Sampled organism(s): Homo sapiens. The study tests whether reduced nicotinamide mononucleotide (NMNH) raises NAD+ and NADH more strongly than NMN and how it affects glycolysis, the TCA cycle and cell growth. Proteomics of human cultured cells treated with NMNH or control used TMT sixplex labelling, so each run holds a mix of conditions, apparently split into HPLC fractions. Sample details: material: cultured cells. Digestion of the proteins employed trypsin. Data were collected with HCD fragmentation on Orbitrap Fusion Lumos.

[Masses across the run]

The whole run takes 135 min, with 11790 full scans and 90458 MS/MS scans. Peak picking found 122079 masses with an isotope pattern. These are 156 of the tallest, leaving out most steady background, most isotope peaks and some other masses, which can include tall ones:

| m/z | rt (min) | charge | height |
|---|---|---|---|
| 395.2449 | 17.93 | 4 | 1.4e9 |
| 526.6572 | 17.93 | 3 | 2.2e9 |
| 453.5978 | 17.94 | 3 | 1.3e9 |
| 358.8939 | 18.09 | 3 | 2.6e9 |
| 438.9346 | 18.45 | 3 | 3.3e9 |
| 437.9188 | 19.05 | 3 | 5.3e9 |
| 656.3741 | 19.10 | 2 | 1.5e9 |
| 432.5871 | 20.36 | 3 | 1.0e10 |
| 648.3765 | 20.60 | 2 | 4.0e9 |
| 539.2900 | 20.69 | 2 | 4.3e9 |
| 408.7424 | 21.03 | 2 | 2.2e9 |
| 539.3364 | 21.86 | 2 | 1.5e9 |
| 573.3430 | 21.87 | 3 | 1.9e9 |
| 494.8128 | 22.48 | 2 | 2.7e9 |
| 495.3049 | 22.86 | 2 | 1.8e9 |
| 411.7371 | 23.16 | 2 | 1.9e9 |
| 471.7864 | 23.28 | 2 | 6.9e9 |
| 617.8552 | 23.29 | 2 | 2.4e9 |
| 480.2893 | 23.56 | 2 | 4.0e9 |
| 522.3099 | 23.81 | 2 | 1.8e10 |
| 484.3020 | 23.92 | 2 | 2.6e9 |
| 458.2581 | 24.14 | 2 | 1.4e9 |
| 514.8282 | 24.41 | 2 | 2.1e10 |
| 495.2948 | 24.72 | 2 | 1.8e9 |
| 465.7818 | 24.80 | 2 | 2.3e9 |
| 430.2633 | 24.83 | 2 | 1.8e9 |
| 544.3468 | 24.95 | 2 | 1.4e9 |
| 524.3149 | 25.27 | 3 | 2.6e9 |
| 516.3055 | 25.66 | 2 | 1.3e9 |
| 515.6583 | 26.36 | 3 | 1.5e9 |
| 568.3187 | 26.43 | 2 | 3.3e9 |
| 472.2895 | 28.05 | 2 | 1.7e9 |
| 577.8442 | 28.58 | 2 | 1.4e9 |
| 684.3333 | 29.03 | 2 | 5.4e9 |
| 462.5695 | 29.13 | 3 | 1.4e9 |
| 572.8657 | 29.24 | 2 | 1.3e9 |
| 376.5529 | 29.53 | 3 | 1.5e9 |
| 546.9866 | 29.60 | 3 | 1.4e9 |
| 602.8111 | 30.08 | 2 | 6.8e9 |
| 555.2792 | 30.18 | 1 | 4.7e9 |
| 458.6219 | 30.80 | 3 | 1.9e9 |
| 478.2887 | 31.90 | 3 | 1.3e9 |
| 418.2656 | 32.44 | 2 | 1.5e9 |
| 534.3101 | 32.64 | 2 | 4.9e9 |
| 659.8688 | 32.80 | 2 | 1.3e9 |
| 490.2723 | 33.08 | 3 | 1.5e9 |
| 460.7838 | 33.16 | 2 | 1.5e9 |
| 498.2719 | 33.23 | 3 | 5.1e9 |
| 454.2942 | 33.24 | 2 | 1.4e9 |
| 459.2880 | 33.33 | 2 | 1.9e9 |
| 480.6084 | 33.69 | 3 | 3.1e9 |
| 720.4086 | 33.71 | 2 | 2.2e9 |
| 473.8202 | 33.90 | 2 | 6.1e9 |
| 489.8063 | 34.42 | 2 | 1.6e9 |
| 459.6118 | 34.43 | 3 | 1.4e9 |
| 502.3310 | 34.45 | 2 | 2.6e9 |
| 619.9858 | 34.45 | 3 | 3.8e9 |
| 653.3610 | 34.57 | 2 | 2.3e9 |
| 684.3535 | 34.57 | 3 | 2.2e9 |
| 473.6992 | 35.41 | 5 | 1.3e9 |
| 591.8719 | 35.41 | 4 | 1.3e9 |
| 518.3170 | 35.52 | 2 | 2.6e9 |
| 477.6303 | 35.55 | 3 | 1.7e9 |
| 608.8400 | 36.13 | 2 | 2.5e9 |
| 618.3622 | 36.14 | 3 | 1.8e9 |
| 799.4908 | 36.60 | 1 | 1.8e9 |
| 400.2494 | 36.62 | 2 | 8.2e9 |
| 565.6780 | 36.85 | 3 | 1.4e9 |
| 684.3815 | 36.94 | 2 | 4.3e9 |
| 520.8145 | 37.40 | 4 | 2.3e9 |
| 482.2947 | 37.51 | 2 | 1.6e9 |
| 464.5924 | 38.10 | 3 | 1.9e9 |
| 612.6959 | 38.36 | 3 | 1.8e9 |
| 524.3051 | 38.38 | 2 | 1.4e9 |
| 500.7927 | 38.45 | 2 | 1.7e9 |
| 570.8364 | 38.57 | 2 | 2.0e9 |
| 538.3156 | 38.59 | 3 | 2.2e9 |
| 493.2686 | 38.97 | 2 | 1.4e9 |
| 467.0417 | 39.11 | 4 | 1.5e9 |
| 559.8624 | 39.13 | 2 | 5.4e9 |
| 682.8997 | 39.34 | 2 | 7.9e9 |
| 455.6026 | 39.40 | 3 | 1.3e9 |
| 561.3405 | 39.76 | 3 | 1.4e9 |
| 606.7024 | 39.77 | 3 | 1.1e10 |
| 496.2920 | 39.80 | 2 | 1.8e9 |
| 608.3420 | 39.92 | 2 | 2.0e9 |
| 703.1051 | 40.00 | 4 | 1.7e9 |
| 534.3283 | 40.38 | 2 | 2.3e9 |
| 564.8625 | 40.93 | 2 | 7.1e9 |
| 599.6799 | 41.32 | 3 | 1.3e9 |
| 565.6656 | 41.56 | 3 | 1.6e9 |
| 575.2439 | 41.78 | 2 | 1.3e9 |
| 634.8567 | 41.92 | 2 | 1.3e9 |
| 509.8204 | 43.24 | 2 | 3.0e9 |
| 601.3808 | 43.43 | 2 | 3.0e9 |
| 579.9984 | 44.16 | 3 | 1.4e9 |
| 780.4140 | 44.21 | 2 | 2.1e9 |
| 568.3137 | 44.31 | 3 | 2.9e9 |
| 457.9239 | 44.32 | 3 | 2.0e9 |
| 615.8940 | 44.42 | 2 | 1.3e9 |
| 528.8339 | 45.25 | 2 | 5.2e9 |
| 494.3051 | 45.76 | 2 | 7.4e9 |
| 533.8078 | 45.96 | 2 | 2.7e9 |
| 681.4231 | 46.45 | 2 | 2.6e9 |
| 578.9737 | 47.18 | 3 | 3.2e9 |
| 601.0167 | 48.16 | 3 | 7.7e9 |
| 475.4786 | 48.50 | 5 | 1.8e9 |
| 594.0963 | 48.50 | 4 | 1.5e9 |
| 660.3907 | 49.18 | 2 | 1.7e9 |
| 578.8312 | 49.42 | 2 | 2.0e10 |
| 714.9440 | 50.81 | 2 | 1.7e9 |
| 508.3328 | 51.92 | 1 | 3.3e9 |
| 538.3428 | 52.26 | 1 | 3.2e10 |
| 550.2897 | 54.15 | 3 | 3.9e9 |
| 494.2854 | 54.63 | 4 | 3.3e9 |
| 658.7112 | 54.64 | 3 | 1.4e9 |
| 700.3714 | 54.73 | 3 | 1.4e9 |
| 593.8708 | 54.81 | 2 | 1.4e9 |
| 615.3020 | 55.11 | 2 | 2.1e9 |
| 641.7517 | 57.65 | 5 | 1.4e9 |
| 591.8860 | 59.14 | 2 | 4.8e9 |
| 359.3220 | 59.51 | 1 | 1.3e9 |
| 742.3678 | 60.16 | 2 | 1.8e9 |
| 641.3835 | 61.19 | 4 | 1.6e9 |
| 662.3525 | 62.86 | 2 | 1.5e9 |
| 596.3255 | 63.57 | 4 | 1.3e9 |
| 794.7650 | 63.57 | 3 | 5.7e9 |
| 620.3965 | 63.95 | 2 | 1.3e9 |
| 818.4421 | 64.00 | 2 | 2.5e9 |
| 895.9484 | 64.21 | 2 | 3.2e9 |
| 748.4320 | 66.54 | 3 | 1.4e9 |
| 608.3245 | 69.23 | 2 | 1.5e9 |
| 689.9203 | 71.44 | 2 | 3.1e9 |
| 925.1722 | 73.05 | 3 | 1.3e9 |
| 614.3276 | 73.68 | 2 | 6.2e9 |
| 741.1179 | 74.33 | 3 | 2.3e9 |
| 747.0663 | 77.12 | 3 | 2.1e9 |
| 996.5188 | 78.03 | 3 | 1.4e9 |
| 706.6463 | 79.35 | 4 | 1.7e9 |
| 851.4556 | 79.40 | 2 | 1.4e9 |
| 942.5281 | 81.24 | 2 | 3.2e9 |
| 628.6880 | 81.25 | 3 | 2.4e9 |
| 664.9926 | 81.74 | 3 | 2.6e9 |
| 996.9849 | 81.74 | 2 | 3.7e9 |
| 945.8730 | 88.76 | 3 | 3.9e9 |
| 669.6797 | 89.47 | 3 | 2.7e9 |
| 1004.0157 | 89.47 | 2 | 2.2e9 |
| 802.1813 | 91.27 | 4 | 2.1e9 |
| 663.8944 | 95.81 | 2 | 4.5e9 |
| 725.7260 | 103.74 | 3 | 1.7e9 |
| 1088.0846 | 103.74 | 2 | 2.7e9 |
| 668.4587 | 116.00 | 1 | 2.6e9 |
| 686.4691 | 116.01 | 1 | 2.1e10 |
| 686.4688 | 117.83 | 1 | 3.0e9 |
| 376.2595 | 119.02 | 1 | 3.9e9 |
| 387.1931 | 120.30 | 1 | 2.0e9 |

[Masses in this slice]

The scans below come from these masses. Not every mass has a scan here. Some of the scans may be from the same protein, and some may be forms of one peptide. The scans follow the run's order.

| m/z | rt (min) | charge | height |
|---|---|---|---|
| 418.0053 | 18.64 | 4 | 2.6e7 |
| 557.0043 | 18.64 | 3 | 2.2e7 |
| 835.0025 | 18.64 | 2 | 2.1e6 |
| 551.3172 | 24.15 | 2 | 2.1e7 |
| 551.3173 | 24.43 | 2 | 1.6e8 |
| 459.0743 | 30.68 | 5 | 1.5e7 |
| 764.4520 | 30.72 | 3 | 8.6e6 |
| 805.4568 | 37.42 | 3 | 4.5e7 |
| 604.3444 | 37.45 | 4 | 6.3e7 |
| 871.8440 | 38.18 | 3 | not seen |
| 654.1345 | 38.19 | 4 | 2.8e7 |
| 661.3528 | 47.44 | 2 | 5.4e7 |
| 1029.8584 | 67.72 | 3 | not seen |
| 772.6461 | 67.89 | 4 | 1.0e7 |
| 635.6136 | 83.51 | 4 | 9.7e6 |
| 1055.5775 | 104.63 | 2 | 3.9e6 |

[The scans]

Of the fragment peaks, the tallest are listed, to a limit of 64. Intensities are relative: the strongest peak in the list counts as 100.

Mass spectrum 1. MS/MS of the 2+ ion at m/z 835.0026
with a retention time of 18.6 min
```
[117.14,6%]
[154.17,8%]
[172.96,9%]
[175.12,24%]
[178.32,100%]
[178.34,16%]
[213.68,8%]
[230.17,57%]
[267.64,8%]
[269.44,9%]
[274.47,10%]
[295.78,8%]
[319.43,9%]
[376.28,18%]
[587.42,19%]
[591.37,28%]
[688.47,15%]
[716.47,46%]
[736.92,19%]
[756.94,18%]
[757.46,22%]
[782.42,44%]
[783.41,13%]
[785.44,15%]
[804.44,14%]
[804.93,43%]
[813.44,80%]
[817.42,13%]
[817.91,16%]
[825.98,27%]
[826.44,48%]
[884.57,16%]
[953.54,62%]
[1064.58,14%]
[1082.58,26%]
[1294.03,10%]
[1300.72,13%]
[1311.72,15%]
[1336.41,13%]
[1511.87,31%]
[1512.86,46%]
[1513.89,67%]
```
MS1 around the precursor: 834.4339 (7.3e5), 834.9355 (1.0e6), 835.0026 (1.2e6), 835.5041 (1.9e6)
Match: [TMT6plex]-K[TMT6plex]EPAGHSQK[TMT6plex] - high
Ion assignments:
- 230.17: cleaved tag
- 376.28: y1
- 587.42: b1
- 591.37: y3
- 716.47: b2
- 785.44: y5
- 884.57: b4
- 953.54: y7
- 1064.58: y8-H2O
- 1082.58: y8

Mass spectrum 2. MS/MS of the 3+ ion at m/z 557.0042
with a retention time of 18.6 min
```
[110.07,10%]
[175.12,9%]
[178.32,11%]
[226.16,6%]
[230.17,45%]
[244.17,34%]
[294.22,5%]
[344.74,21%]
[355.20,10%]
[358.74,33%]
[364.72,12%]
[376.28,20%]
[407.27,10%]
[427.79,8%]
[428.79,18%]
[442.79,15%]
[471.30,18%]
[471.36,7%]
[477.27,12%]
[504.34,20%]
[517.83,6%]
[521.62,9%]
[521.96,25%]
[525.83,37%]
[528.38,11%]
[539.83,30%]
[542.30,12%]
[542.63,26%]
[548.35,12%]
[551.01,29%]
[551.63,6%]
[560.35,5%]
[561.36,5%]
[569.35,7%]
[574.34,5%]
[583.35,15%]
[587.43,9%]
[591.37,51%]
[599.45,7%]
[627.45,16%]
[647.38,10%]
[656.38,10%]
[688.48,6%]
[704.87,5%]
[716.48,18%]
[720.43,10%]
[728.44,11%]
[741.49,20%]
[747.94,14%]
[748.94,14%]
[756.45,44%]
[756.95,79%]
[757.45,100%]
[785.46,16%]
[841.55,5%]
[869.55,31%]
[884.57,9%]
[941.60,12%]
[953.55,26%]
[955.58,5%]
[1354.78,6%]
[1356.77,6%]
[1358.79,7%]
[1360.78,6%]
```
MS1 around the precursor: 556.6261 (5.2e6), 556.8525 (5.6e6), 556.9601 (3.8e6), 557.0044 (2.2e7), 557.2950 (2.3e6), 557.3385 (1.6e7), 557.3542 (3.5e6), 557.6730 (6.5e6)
Same neutral mass as scan 1, at another charge and at about the same time. Recurring here: scan 1's b1, b2, b4, y1, y3, y5 and y7.
Match: [TMT6plex]-K[TMT6plex]EPAGHSQK[TMT6plex] - high
Ion assignments:
- 110.07: H immonium
- 230.17: cleaved tag
- 294.22: b1(2+)
- 358.74: b2(2+)
- 364.72: y4(2+)
- 376.28: y1
- 407.27: b3(2+)
- 442.79: b4(2+)
- 471.30: b5(2+)
- 477.27: y7(2+)
- 504.34: y2
- 539.83: b6(2+)
- 551.01: precursor-H2O(3+)
- 574.34: y3-NH3
- 583.35: b7(2+)
- 587.43: b1
- 591.37: y3
- 647.38: b8(2+)
- 688.48: a2
- 716.48: b2
- 728.44: y4
- 785.46: y5
- 884.57: b4
- 941.60: b5
- 953.55: y7

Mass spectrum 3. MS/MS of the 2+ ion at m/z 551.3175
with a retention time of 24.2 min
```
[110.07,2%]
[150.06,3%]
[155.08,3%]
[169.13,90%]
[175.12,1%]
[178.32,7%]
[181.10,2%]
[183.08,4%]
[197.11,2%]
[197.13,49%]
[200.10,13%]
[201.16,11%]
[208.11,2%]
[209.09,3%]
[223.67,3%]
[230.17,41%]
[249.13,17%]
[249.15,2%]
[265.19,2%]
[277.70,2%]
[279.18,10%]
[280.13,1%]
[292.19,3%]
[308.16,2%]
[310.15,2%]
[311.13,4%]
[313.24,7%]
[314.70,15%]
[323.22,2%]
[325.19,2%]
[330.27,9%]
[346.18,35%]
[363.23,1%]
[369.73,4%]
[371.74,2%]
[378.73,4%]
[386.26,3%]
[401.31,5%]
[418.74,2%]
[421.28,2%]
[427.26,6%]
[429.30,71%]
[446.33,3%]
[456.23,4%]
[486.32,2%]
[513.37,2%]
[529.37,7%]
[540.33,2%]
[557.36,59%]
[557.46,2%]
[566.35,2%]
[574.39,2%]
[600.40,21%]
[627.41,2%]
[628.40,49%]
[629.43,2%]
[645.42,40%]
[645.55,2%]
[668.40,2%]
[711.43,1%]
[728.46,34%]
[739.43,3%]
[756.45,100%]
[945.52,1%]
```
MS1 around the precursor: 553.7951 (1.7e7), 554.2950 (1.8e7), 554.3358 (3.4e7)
Match: K[TMT6plex]AQAQPVM - medium
Ion assignments:
- 150.06: y1
- 169.13: internal PV-CO
- 197.13: internal PV
- 200.10: internal AQ
- 230.17: cleaved tag
- 249.13: y2
- 314.70: b4(2+)
- 325.19: internal QPV
- 330.27: a1
- 346.18: y3
- 369.73: b5-H2O(2+)
- 378.73: b5(2+)
- 401.31: a2
- 418.74: b6-NH3(2+)
- 427.26: b6(2+)
- 429.30: b2
- 456.23: y4-H2O
- 529.37: a3
- 540.33: b3-NH3
- 557.36: b3
- 600.40: a4
- 628.40: b4
- 728.46: a5
- 739.43: b5-NH3
- 756.45: b5

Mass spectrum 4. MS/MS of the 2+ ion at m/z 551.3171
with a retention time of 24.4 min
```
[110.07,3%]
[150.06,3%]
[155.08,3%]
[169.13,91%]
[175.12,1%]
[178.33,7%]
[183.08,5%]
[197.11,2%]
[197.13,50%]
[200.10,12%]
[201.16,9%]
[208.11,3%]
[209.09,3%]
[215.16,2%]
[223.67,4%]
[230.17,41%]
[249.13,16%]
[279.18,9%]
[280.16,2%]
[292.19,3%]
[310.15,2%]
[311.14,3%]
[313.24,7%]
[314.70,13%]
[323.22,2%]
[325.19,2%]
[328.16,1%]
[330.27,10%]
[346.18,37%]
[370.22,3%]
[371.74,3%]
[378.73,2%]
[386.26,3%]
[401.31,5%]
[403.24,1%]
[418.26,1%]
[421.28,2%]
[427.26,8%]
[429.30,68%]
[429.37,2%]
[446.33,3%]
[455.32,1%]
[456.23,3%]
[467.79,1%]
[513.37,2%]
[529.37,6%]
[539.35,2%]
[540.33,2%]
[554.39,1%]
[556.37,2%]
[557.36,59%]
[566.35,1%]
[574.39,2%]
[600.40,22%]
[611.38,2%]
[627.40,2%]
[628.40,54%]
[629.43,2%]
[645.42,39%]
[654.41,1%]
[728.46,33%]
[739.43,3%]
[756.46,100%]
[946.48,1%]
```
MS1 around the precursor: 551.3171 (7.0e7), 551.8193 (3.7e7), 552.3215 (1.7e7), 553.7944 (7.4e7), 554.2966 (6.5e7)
Match: K[TMT6plex]AQAQPVM - fairly high
Ion assignments:
- 150.06: y1
- 169.13: internal PV-CO
- 197.13: internal PV
- 200.10: internal AQ
- 230.17: cleaved tag
- 249.13: y2
- 314.70: b4(2+)
- 325.19: internal QPV
- 328.16: internal QAQ
- 330.27: a1
- 346.18: y3
- 370.22: b5-NH3(2+)
- 378.73: b5(2+)
- 401.31: a2
- 427.26: b6(2+)
- 429.30: b2
- 456.23: y4-H2O
- 467.79: b7-H2O(2+)
- 529.37: a3
- 539.35: b3-H2O
- 540.33: b3-NH3
- 557.36: b3
- 600.40: a4
- 628.40: b4
- 728.46: a5
- 739.43: b5-NH3
- 756.46: b5

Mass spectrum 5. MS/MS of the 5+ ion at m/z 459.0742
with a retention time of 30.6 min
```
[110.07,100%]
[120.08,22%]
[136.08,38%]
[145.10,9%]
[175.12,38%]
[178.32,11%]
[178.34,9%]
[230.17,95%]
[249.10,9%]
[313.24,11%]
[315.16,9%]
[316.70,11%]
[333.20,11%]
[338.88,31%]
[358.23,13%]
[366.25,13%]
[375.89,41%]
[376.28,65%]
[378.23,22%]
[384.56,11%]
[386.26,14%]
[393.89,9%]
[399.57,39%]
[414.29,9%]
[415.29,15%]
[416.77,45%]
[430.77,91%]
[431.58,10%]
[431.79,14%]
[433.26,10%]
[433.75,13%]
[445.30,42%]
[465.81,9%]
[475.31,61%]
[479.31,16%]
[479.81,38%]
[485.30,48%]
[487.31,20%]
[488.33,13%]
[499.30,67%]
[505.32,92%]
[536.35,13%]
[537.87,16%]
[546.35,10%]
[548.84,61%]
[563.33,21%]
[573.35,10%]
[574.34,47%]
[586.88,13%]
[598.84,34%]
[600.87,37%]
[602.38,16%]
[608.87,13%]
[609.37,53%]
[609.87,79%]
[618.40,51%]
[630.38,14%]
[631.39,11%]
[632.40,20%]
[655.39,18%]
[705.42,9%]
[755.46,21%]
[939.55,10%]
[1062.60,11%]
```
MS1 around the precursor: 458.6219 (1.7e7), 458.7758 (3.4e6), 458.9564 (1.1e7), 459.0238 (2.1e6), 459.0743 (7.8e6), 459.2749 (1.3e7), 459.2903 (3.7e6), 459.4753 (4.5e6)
Match: [TMT6plex]-K[TMT6plex]GSEHQAIVQHLEK[TMT6plex] - high
Ion assignments:
- 110.07: H immonium
- 230.17: cleaved tag
- 333.20: b5(3+)
- 366.25: b3(2+)
- 375.89: b6(3+)
- 376.28: y1
- 378.23: y4(2+)
- 399.57: b7(3+)
- 430.77: b4(2+)
- 433.26: y5-H2O(2+)
- 433.75: y5-NH3(2+)
- 487.31: y2-H2O
- 499.30: b5(2+)
- 505.32: y2
- 563.33: b6(2+)
- 598.84: b7(2+)
- 618.40: y3
- 655.39: b8(2+)
- 755.46: y4

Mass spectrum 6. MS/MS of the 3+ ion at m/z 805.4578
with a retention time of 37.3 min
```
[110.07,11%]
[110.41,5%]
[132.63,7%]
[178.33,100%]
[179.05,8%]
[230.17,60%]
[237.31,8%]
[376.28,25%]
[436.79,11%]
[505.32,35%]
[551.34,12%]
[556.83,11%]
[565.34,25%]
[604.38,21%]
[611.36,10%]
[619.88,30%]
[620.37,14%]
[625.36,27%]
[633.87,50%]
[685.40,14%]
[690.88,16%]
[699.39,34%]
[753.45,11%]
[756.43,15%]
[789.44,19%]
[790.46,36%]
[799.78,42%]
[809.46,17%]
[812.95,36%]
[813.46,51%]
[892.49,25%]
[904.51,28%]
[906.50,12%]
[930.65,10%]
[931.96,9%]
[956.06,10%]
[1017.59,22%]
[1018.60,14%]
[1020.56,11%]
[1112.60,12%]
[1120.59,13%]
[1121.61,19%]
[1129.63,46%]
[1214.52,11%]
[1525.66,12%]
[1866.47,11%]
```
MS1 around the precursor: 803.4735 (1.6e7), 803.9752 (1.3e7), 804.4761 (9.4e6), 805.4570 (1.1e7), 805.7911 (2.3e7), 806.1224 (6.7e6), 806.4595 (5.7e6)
Match: [TMT6plex]-RK[TMT6plex]EQEHMINWVEK[TMT6plex] - high
Ion assignments:
- 110.07: H immonium
- 230.17: cleaved tag
- 376.28: y1
- 436.79: b3(2+)
- 505.32: y2
- 556.83: b5-NH3(2+)
- 565.34: b5(2+)
- 604.38: y3
- 625.36: b6-NH3(2+)
- 633.87: b6(2+)
- 690.88: b7-NH3(2+)
- 699.39: b7(2+)
- 790.46: y4
- 799.78: precursor-NH3(3+)
- 812.95: b9(2+)
- 813.46: b9(2+) isotope
- 904.51: y5
- 1017.59: y6

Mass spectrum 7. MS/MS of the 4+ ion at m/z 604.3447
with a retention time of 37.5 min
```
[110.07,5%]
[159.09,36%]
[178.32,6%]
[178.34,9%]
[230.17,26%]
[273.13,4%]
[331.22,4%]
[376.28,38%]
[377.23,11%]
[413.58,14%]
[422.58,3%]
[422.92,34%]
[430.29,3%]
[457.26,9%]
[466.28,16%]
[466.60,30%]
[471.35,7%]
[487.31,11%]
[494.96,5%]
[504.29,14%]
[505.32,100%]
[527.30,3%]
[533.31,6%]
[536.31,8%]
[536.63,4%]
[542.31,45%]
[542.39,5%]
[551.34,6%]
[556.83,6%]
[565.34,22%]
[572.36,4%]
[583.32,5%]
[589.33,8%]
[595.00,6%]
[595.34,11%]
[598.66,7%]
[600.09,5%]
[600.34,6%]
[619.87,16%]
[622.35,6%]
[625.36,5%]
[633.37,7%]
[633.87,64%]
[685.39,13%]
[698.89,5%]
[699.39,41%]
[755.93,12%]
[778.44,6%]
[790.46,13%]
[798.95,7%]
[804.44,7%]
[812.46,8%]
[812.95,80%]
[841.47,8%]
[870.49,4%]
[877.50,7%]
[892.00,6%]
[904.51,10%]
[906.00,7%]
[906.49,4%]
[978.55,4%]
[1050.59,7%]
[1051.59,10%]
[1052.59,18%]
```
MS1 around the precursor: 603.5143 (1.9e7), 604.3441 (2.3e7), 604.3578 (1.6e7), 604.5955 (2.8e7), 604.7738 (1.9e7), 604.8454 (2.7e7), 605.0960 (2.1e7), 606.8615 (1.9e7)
Same neutral mass as scan 6, in a different charge state and at about the same time. The peaks in common include that scan's b5(2+), b6(2+), b7(2+), b9(2+), y1, y2, y4 and y5.
Match: [TMT6plex]-RK[TMT6plex]EQEHMINWVEK[TMT6plex] - high
Ion assignments:
- 110.07: H immonium
- 159.09: W immonium
- 230.17: cleaved tag
- 376.28: y1
- 377.23: b5(3+)
- 422.92: b6(3+)
- 466.60: b7(3+)
- 487.31: y2-H2O
- 504.29: b8(3+)
- 505.32: y2
- 542.31: b9(3+)
- 556.83: b5-NH3(2+)
- 565.34: b5(2+)
- 600.09: precursor-NH3(4+)
- 600.34: precursor-NH3(4+) isotope
- 625.36: b6-NH3(2+)
- 633.87: b6(2+)
- 699.39: b7(2+)
- 755.93: b8(2+)
- 790.46: y4
- 804.44: b9-NH3(2+)
- 812.95: b9(2+)
- 904.51: y5
- 906.00: b10(2+)

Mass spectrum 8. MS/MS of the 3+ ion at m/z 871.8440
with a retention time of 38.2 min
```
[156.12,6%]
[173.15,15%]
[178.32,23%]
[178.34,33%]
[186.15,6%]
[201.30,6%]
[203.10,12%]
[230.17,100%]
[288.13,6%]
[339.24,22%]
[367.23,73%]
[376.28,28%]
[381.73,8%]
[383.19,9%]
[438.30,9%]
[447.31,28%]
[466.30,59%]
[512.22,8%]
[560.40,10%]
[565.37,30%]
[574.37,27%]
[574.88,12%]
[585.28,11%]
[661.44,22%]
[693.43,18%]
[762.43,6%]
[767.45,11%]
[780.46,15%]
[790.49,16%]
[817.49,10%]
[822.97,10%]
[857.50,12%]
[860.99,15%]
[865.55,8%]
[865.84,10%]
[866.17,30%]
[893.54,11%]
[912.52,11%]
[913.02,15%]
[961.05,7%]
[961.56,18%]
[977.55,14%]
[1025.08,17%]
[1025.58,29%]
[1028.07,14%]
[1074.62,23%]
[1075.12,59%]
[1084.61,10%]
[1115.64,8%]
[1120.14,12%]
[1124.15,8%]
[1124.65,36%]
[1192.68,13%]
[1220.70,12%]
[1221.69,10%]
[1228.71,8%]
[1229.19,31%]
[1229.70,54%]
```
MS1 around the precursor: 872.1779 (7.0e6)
Match: [TMT6plex]-HVVQSISTQQEK[TMT6plex]ETIAK[TMT6plex] - high
Ion assignments:
- 230.17: cleaved tag
- 339.24: a1
- 367.23: b1
- 376.28: y1
- 381.73: b5-H2O(2+)
- 438.30: a2
- 447.31: y2
- 466.30: b2
- 560.40: y3
- 565.37: b3
- 574.37: y6(2+)
- 661.44: y4
- 693.43: b4
- 780.46: b5
- 790.49: y5
- 817.49: y10(2+)
- 860.99: y11(2+)
- 865.55: a6
- 865.84: precursor-H2O(3+)
- 866.17: precursor-NH3(3+)
- 893.54: b6
- 912.52: b12(2+)
- 913.02: b12(2+) isotope
- 961.05: y13(2+)
- 1025.08: y14(2+)
- 1025.58: y14(2+) isotope
- 1074.62: y15(2+)
- 1115.64: y16-NH3(2+)
- 1124.15: y16(2+)

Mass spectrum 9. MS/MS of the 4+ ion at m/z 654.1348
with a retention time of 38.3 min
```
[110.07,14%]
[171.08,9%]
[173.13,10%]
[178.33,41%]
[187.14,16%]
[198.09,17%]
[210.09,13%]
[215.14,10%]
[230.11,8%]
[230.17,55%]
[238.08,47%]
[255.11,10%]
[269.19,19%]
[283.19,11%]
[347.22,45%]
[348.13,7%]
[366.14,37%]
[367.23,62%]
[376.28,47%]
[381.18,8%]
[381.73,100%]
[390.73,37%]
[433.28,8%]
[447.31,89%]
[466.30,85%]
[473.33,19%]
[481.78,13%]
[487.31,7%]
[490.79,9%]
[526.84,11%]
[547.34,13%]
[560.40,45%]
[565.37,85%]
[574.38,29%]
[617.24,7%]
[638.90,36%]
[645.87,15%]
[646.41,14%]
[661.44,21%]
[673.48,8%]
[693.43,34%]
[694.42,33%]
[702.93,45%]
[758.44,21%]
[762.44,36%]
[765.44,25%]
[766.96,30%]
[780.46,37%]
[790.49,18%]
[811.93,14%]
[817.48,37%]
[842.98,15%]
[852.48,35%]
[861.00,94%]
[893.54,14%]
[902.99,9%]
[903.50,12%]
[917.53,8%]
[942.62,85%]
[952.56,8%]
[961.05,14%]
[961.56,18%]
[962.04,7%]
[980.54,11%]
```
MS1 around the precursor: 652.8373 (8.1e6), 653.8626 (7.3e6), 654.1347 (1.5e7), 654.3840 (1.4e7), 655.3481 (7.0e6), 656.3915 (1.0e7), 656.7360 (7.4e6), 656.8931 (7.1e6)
The same neutral mass as scan 8, in a different charge state and at about the same time. The peaks in common include that scan's y2, y3, y4, y5, y6(2+), y10(2+), y11(2+) and y13(2+).
Match: [TMT6plex]-HVVQSISTQQEK[TMT6plex]ETIAK[TMT6plex] - high
Ion assignments:
- 110.07: H immonium
- 187.14: internal TI-CO
- 215.14: internal TI
- 230.11: internal TQ
- 230.17: cleaved tag
- 283.19: b3(2+)
- 347.22: b4(2+)
- 367.23: b1
- 376.28: y1
- 381.73: b5-H2O(2+)
- 390.73: b5(2+)
- 447.31: y2
- 466.30: b2
- 481.78: b7-H2O(2+)
- 487.31: internal EK[TMT6plex]
- 490.79: b7(2+)
- 560.40: y3
- 565.37: b3
- 574.38: y6(2+)
- 638.90: y7(2+)
- 661.44: y4
- 693.43: b4
- 702.93: y8(2+)
- 758.44: y9-NH3(2+)
- 762.44: b5-H2O
- 766.96: y9(2+)
- 780.46: b5
- 790.49: y5
- 817.48: y10(2+)
- 852.48: y11-NH3(2+)
- 861.00: y11(2+)
- 893.54: b6
- 961.05: y13(2+)
- 961.56: y13(2+) isotope

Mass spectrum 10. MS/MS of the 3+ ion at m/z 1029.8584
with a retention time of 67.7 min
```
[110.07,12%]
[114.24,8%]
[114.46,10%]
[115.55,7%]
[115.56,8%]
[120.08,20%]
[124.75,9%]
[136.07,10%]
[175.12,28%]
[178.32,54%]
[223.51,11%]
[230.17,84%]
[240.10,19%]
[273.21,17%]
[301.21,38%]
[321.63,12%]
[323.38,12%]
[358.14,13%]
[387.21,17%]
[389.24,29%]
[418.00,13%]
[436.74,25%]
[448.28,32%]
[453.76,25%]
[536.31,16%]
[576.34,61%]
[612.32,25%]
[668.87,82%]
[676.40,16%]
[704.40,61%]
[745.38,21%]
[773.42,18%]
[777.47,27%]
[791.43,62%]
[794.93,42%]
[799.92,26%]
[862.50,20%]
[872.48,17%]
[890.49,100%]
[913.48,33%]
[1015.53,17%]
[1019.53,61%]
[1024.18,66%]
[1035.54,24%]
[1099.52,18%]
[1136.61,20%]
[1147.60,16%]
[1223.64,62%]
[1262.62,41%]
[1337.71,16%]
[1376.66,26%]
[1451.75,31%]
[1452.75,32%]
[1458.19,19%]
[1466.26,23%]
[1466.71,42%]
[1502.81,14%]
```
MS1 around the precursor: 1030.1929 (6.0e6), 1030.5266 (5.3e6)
Match: [TMT6plex]-AFQQSVEQDNLFDISTEEGSTK[TMT6plex]R - high
Ion assignments:
- 120.08: F immonium
- 175.12: y1
- 230.17: cleaved tag
- 273.21: a1
- 301.21: b1
- 358.14: internal QDN
- 389.24: y5(2+)
- 448.28: b2
- 453.76: y6(2+)
- 576.34: b3
- 612.32: y9(2+)
- 668.87: y10(2+)
- 676.40: a4
- 704.40: b4
- 773.42: b5-H2O
- 777.47: y5
- 791.43: b5
- 799.92: y12(2+)
- 862.50: a6
- 872.48: b6-H2O
- 890.49: b6
- 913.48: y14(2+)
- 1019.53: b7
- 1024.18: precursor-NH3(3+)
- 1099.52: y17(2+)
- 1136.61: y8
- 1147.60: b8
- 1223.64: y9
- 1262.62: b9
- 1376.66: b10
- 1451.75: y11
- 1452.75: y11 isotope

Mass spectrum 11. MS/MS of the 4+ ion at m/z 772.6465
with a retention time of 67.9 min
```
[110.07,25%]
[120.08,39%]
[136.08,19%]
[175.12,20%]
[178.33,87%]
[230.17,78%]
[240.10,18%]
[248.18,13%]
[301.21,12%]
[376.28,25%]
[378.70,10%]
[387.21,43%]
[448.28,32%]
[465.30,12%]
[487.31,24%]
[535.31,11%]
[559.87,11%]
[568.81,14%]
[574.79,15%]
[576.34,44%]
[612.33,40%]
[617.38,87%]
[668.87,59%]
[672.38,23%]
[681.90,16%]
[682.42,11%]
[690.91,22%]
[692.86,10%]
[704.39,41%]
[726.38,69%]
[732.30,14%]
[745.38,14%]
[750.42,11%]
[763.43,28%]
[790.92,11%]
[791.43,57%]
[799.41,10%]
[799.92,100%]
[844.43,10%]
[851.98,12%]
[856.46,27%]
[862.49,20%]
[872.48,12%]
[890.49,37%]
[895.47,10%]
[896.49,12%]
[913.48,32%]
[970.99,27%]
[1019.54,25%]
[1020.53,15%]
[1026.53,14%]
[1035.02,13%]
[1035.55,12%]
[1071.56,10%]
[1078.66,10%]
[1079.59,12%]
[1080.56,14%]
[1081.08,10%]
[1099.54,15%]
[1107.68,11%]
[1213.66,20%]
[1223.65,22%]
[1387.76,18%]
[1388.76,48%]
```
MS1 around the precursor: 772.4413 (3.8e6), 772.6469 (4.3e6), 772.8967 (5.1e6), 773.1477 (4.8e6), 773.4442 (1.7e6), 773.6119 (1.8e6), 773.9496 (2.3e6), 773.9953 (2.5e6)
The same neutral mass as scan 10, at another charge and at about the same time. Shared peaks include scan 10's b7, y1, y9, y9(2+), y10(2+), y12(2+), y14(2+) and y17(2+).
Match: [TMT6plex]-AFQQSVEQDNLFDISTEEGSTK[TMT6plex]R - high
Ion assignments:
- 120.08: F immonium
- 175.12: y1
- 230.17: cleaved tag
- 301.21: b1
- 448.28: b2
- 568.81: y8(2+)
- 576.34: b3
- 612.33: y9(2+)
- 668.87: y10(2+)
- 704.39: b4
- 726.38: y11(2+)
- 763.43: a5
- 790.92: y12-H2O(2+)
- 791.43: b5
- 799.92: y12(2+)
- 856.46: y13(2+)
- 872.48: b6-H2O
- 890.49: b6
- 913.48: y14(2+)
- 970.99: y15(2+)
- 1019.54: b7
- 1035.02: y16(2+)
- 1099.54: y17(2+)
- 1223.65: y9

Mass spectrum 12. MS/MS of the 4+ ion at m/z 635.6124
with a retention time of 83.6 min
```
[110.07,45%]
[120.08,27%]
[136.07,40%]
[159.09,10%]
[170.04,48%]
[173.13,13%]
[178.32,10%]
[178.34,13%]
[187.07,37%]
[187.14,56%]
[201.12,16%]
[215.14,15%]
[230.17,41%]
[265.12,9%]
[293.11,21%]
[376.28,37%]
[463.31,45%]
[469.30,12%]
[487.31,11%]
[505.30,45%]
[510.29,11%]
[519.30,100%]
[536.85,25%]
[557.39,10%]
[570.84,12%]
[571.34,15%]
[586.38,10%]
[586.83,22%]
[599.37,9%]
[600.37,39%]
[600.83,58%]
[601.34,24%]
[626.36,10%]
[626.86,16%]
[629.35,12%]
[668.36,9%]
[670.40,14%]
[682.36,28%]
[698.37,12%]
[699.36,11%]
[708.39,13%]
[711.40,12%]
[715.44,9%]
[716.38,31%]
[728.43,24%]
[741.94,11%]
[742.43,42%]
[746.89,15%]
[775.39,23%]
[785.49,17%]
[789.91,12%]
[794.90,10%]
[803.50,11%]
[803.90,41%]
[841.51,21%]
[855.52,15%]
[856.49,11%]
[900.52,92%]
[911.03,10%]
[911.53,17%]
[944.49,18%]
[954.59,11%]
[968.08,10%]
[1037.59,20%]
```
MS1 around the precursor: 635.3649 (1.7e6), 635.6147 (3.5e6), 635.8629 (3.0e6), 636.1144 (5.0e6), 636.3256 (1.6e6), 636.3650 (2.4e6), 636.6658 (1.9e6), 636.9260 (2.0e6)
Match: EK[TMT6plex]DNIDITLQWLIQHSK[TMT6plex] - high
Ion assignments:
- 110.07: H immonium
- 159.09: W immonium
- 230.17: cleaved tag
- 376.28: y1
- 463.31: y2
- 469.30: b2-H2O
- 487.31: b2
- 570.84: y7(2+)
- 571.34: y7(2+) isotope
- 600.37: y3
- 626.36: y8-NH3(2+)
- 698.37: b4-H2O
- 711.40: y4-NH3
- 716.38: b4
- 728.43: y4
- 741.94: y10(2+)
- 841.51: y5
- 944.49: b6
- 954.59: y6

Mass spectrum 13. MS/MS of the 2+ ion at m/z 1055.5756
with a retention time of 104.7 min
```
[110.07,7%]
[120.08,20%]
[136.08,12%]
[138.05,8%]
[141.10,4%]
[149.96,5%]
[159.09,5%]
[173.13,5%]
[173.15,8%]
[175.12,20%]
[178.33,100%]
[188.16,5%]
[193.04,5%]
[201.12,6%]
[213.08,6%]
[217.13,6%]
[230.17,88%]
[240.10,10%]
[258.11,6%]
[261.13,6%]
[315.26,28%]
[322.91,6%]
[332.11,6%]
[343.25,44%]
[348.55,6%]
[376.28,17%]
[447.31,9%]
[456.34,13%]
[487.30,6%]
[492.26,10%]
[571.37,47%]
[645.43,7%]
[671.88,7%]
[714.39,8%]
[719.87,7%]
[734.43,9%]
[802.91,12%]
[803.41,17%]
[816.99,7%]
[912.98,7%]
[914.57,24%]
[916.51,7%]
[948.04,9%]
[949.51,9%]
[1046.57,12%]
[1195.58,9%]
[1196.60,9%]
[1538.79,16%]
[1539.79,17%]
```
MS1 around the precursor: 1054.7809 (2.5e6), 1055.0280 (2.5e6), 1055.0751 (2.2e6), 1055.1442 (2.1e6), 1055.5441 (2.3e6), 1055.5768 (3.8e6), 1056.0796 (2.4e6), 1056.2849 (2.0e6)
Match: [TMT6plex]-IIDYSQMDELALLSLR with an M+1 precursor - medium
Ion assignments:
- 136.08: Y immonium
- 175.12: y1
- 230.17: cleaved tag
- 315.26: a1
- 343.25: b1
- 456.34: b2
- 571.37: b3
- 734.43: b4
- 914.57: y8
- 949.51: b6
- 1046.57: precursor-NH3(2+)
- 1195.58: b8
- 1538.79: y13
- 1539.79: y13 isotope

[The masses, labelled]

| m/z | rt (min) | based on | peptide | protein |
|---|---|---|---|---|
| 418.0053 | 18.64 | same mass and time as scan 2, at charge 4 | [TMT6plex]-K[TMT6plex]EPAGHSQK[TMT6plex] | PDCD11 |
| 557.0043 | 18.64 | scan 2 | [TMT6plex]-K[TMT6plex]EPAGHSQK[TMT6plex] | PDCD11 |
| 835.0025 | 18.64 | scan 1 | [TMT6plex]-K[TMT6plex]EPAGHSQK[TMT6plex] | PDCD11 |
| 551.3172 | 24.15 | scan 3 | K[TMT6plex]AQAQPVM (uncertain) | ATP5PB, if the peptide is right |
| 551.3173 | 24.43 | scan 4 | K[TMT6plex]AQAQPVM | ATP5PB |
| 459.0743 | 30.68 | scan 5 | [TMT6plex]-K[TMT6plex]GSEHQAIVQHLEK[TMT6plex] | PDCD11 |
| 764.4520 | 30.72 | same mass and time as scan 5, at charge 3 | [TMT6plex]-K[TMT6plex]GSEHQAIVQHLEK[TMT6plex] | PDCD11 |
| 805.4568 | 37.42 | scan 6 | [TMT6plex]-RK[TMT6plex]EQEHMINWVEK[TMT6plex] | ATP5PB |
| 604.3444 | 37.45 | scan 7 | [TMT6plex]-RK[TMT6plex]EQEHMINWVEK[TMT6plex] | ATP5PB |
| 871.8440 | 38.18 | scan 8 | [TMT6plex]-HVVQSISTQQEK[TMT6plex]ETIAK[TMT6plex] | ATP5PB |
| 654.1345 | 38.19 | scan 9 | [TMT6plex]-HVVQSISTQQEK[TMT6plex]ETIAK[TMT6plex] | ATP5PB |
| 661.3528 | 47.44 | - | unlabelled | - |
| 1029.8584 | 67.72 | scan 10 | [TMT6plex]-AFQQSVEQDNLFDISTEEGSTK[TMT6plex]R | PDCD11 |
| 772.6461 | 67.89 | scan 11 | [TMT6plex]-AFQQSVEQDNLFDISTEEGSTK[TMT6plex]R | PDCD11 |
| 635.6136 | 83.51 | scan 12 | EK[TMT6plex]DNIDITLQWLIQHSK[TMT6plex] | ARL8A (or a close relative) |
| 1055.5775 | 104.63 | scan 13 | [TMT6plex]-IIDYSQMDELALLSLR with an M+1 precursor (uncertain) | PDCD11, if the peptide is right |

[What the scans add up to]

- Scans 1, 2, 5, 10 and 11: 3 peptides of Protein RRP5 homolog (PDCD11, Q14690). These scans cover residues 22-44, 620-628 and 924-937 of its 1871 residues. Scan 13 may belong here too.
- Scans 4, 6, 7, 8 and 9: 3 peptides of ATP synthase peripheral stalk subunit b, mitochondrial (ATP5PB, P24539). These scans cover residues 209-238 and 249-256 of its 256 residues. Scan 3 may belong here too.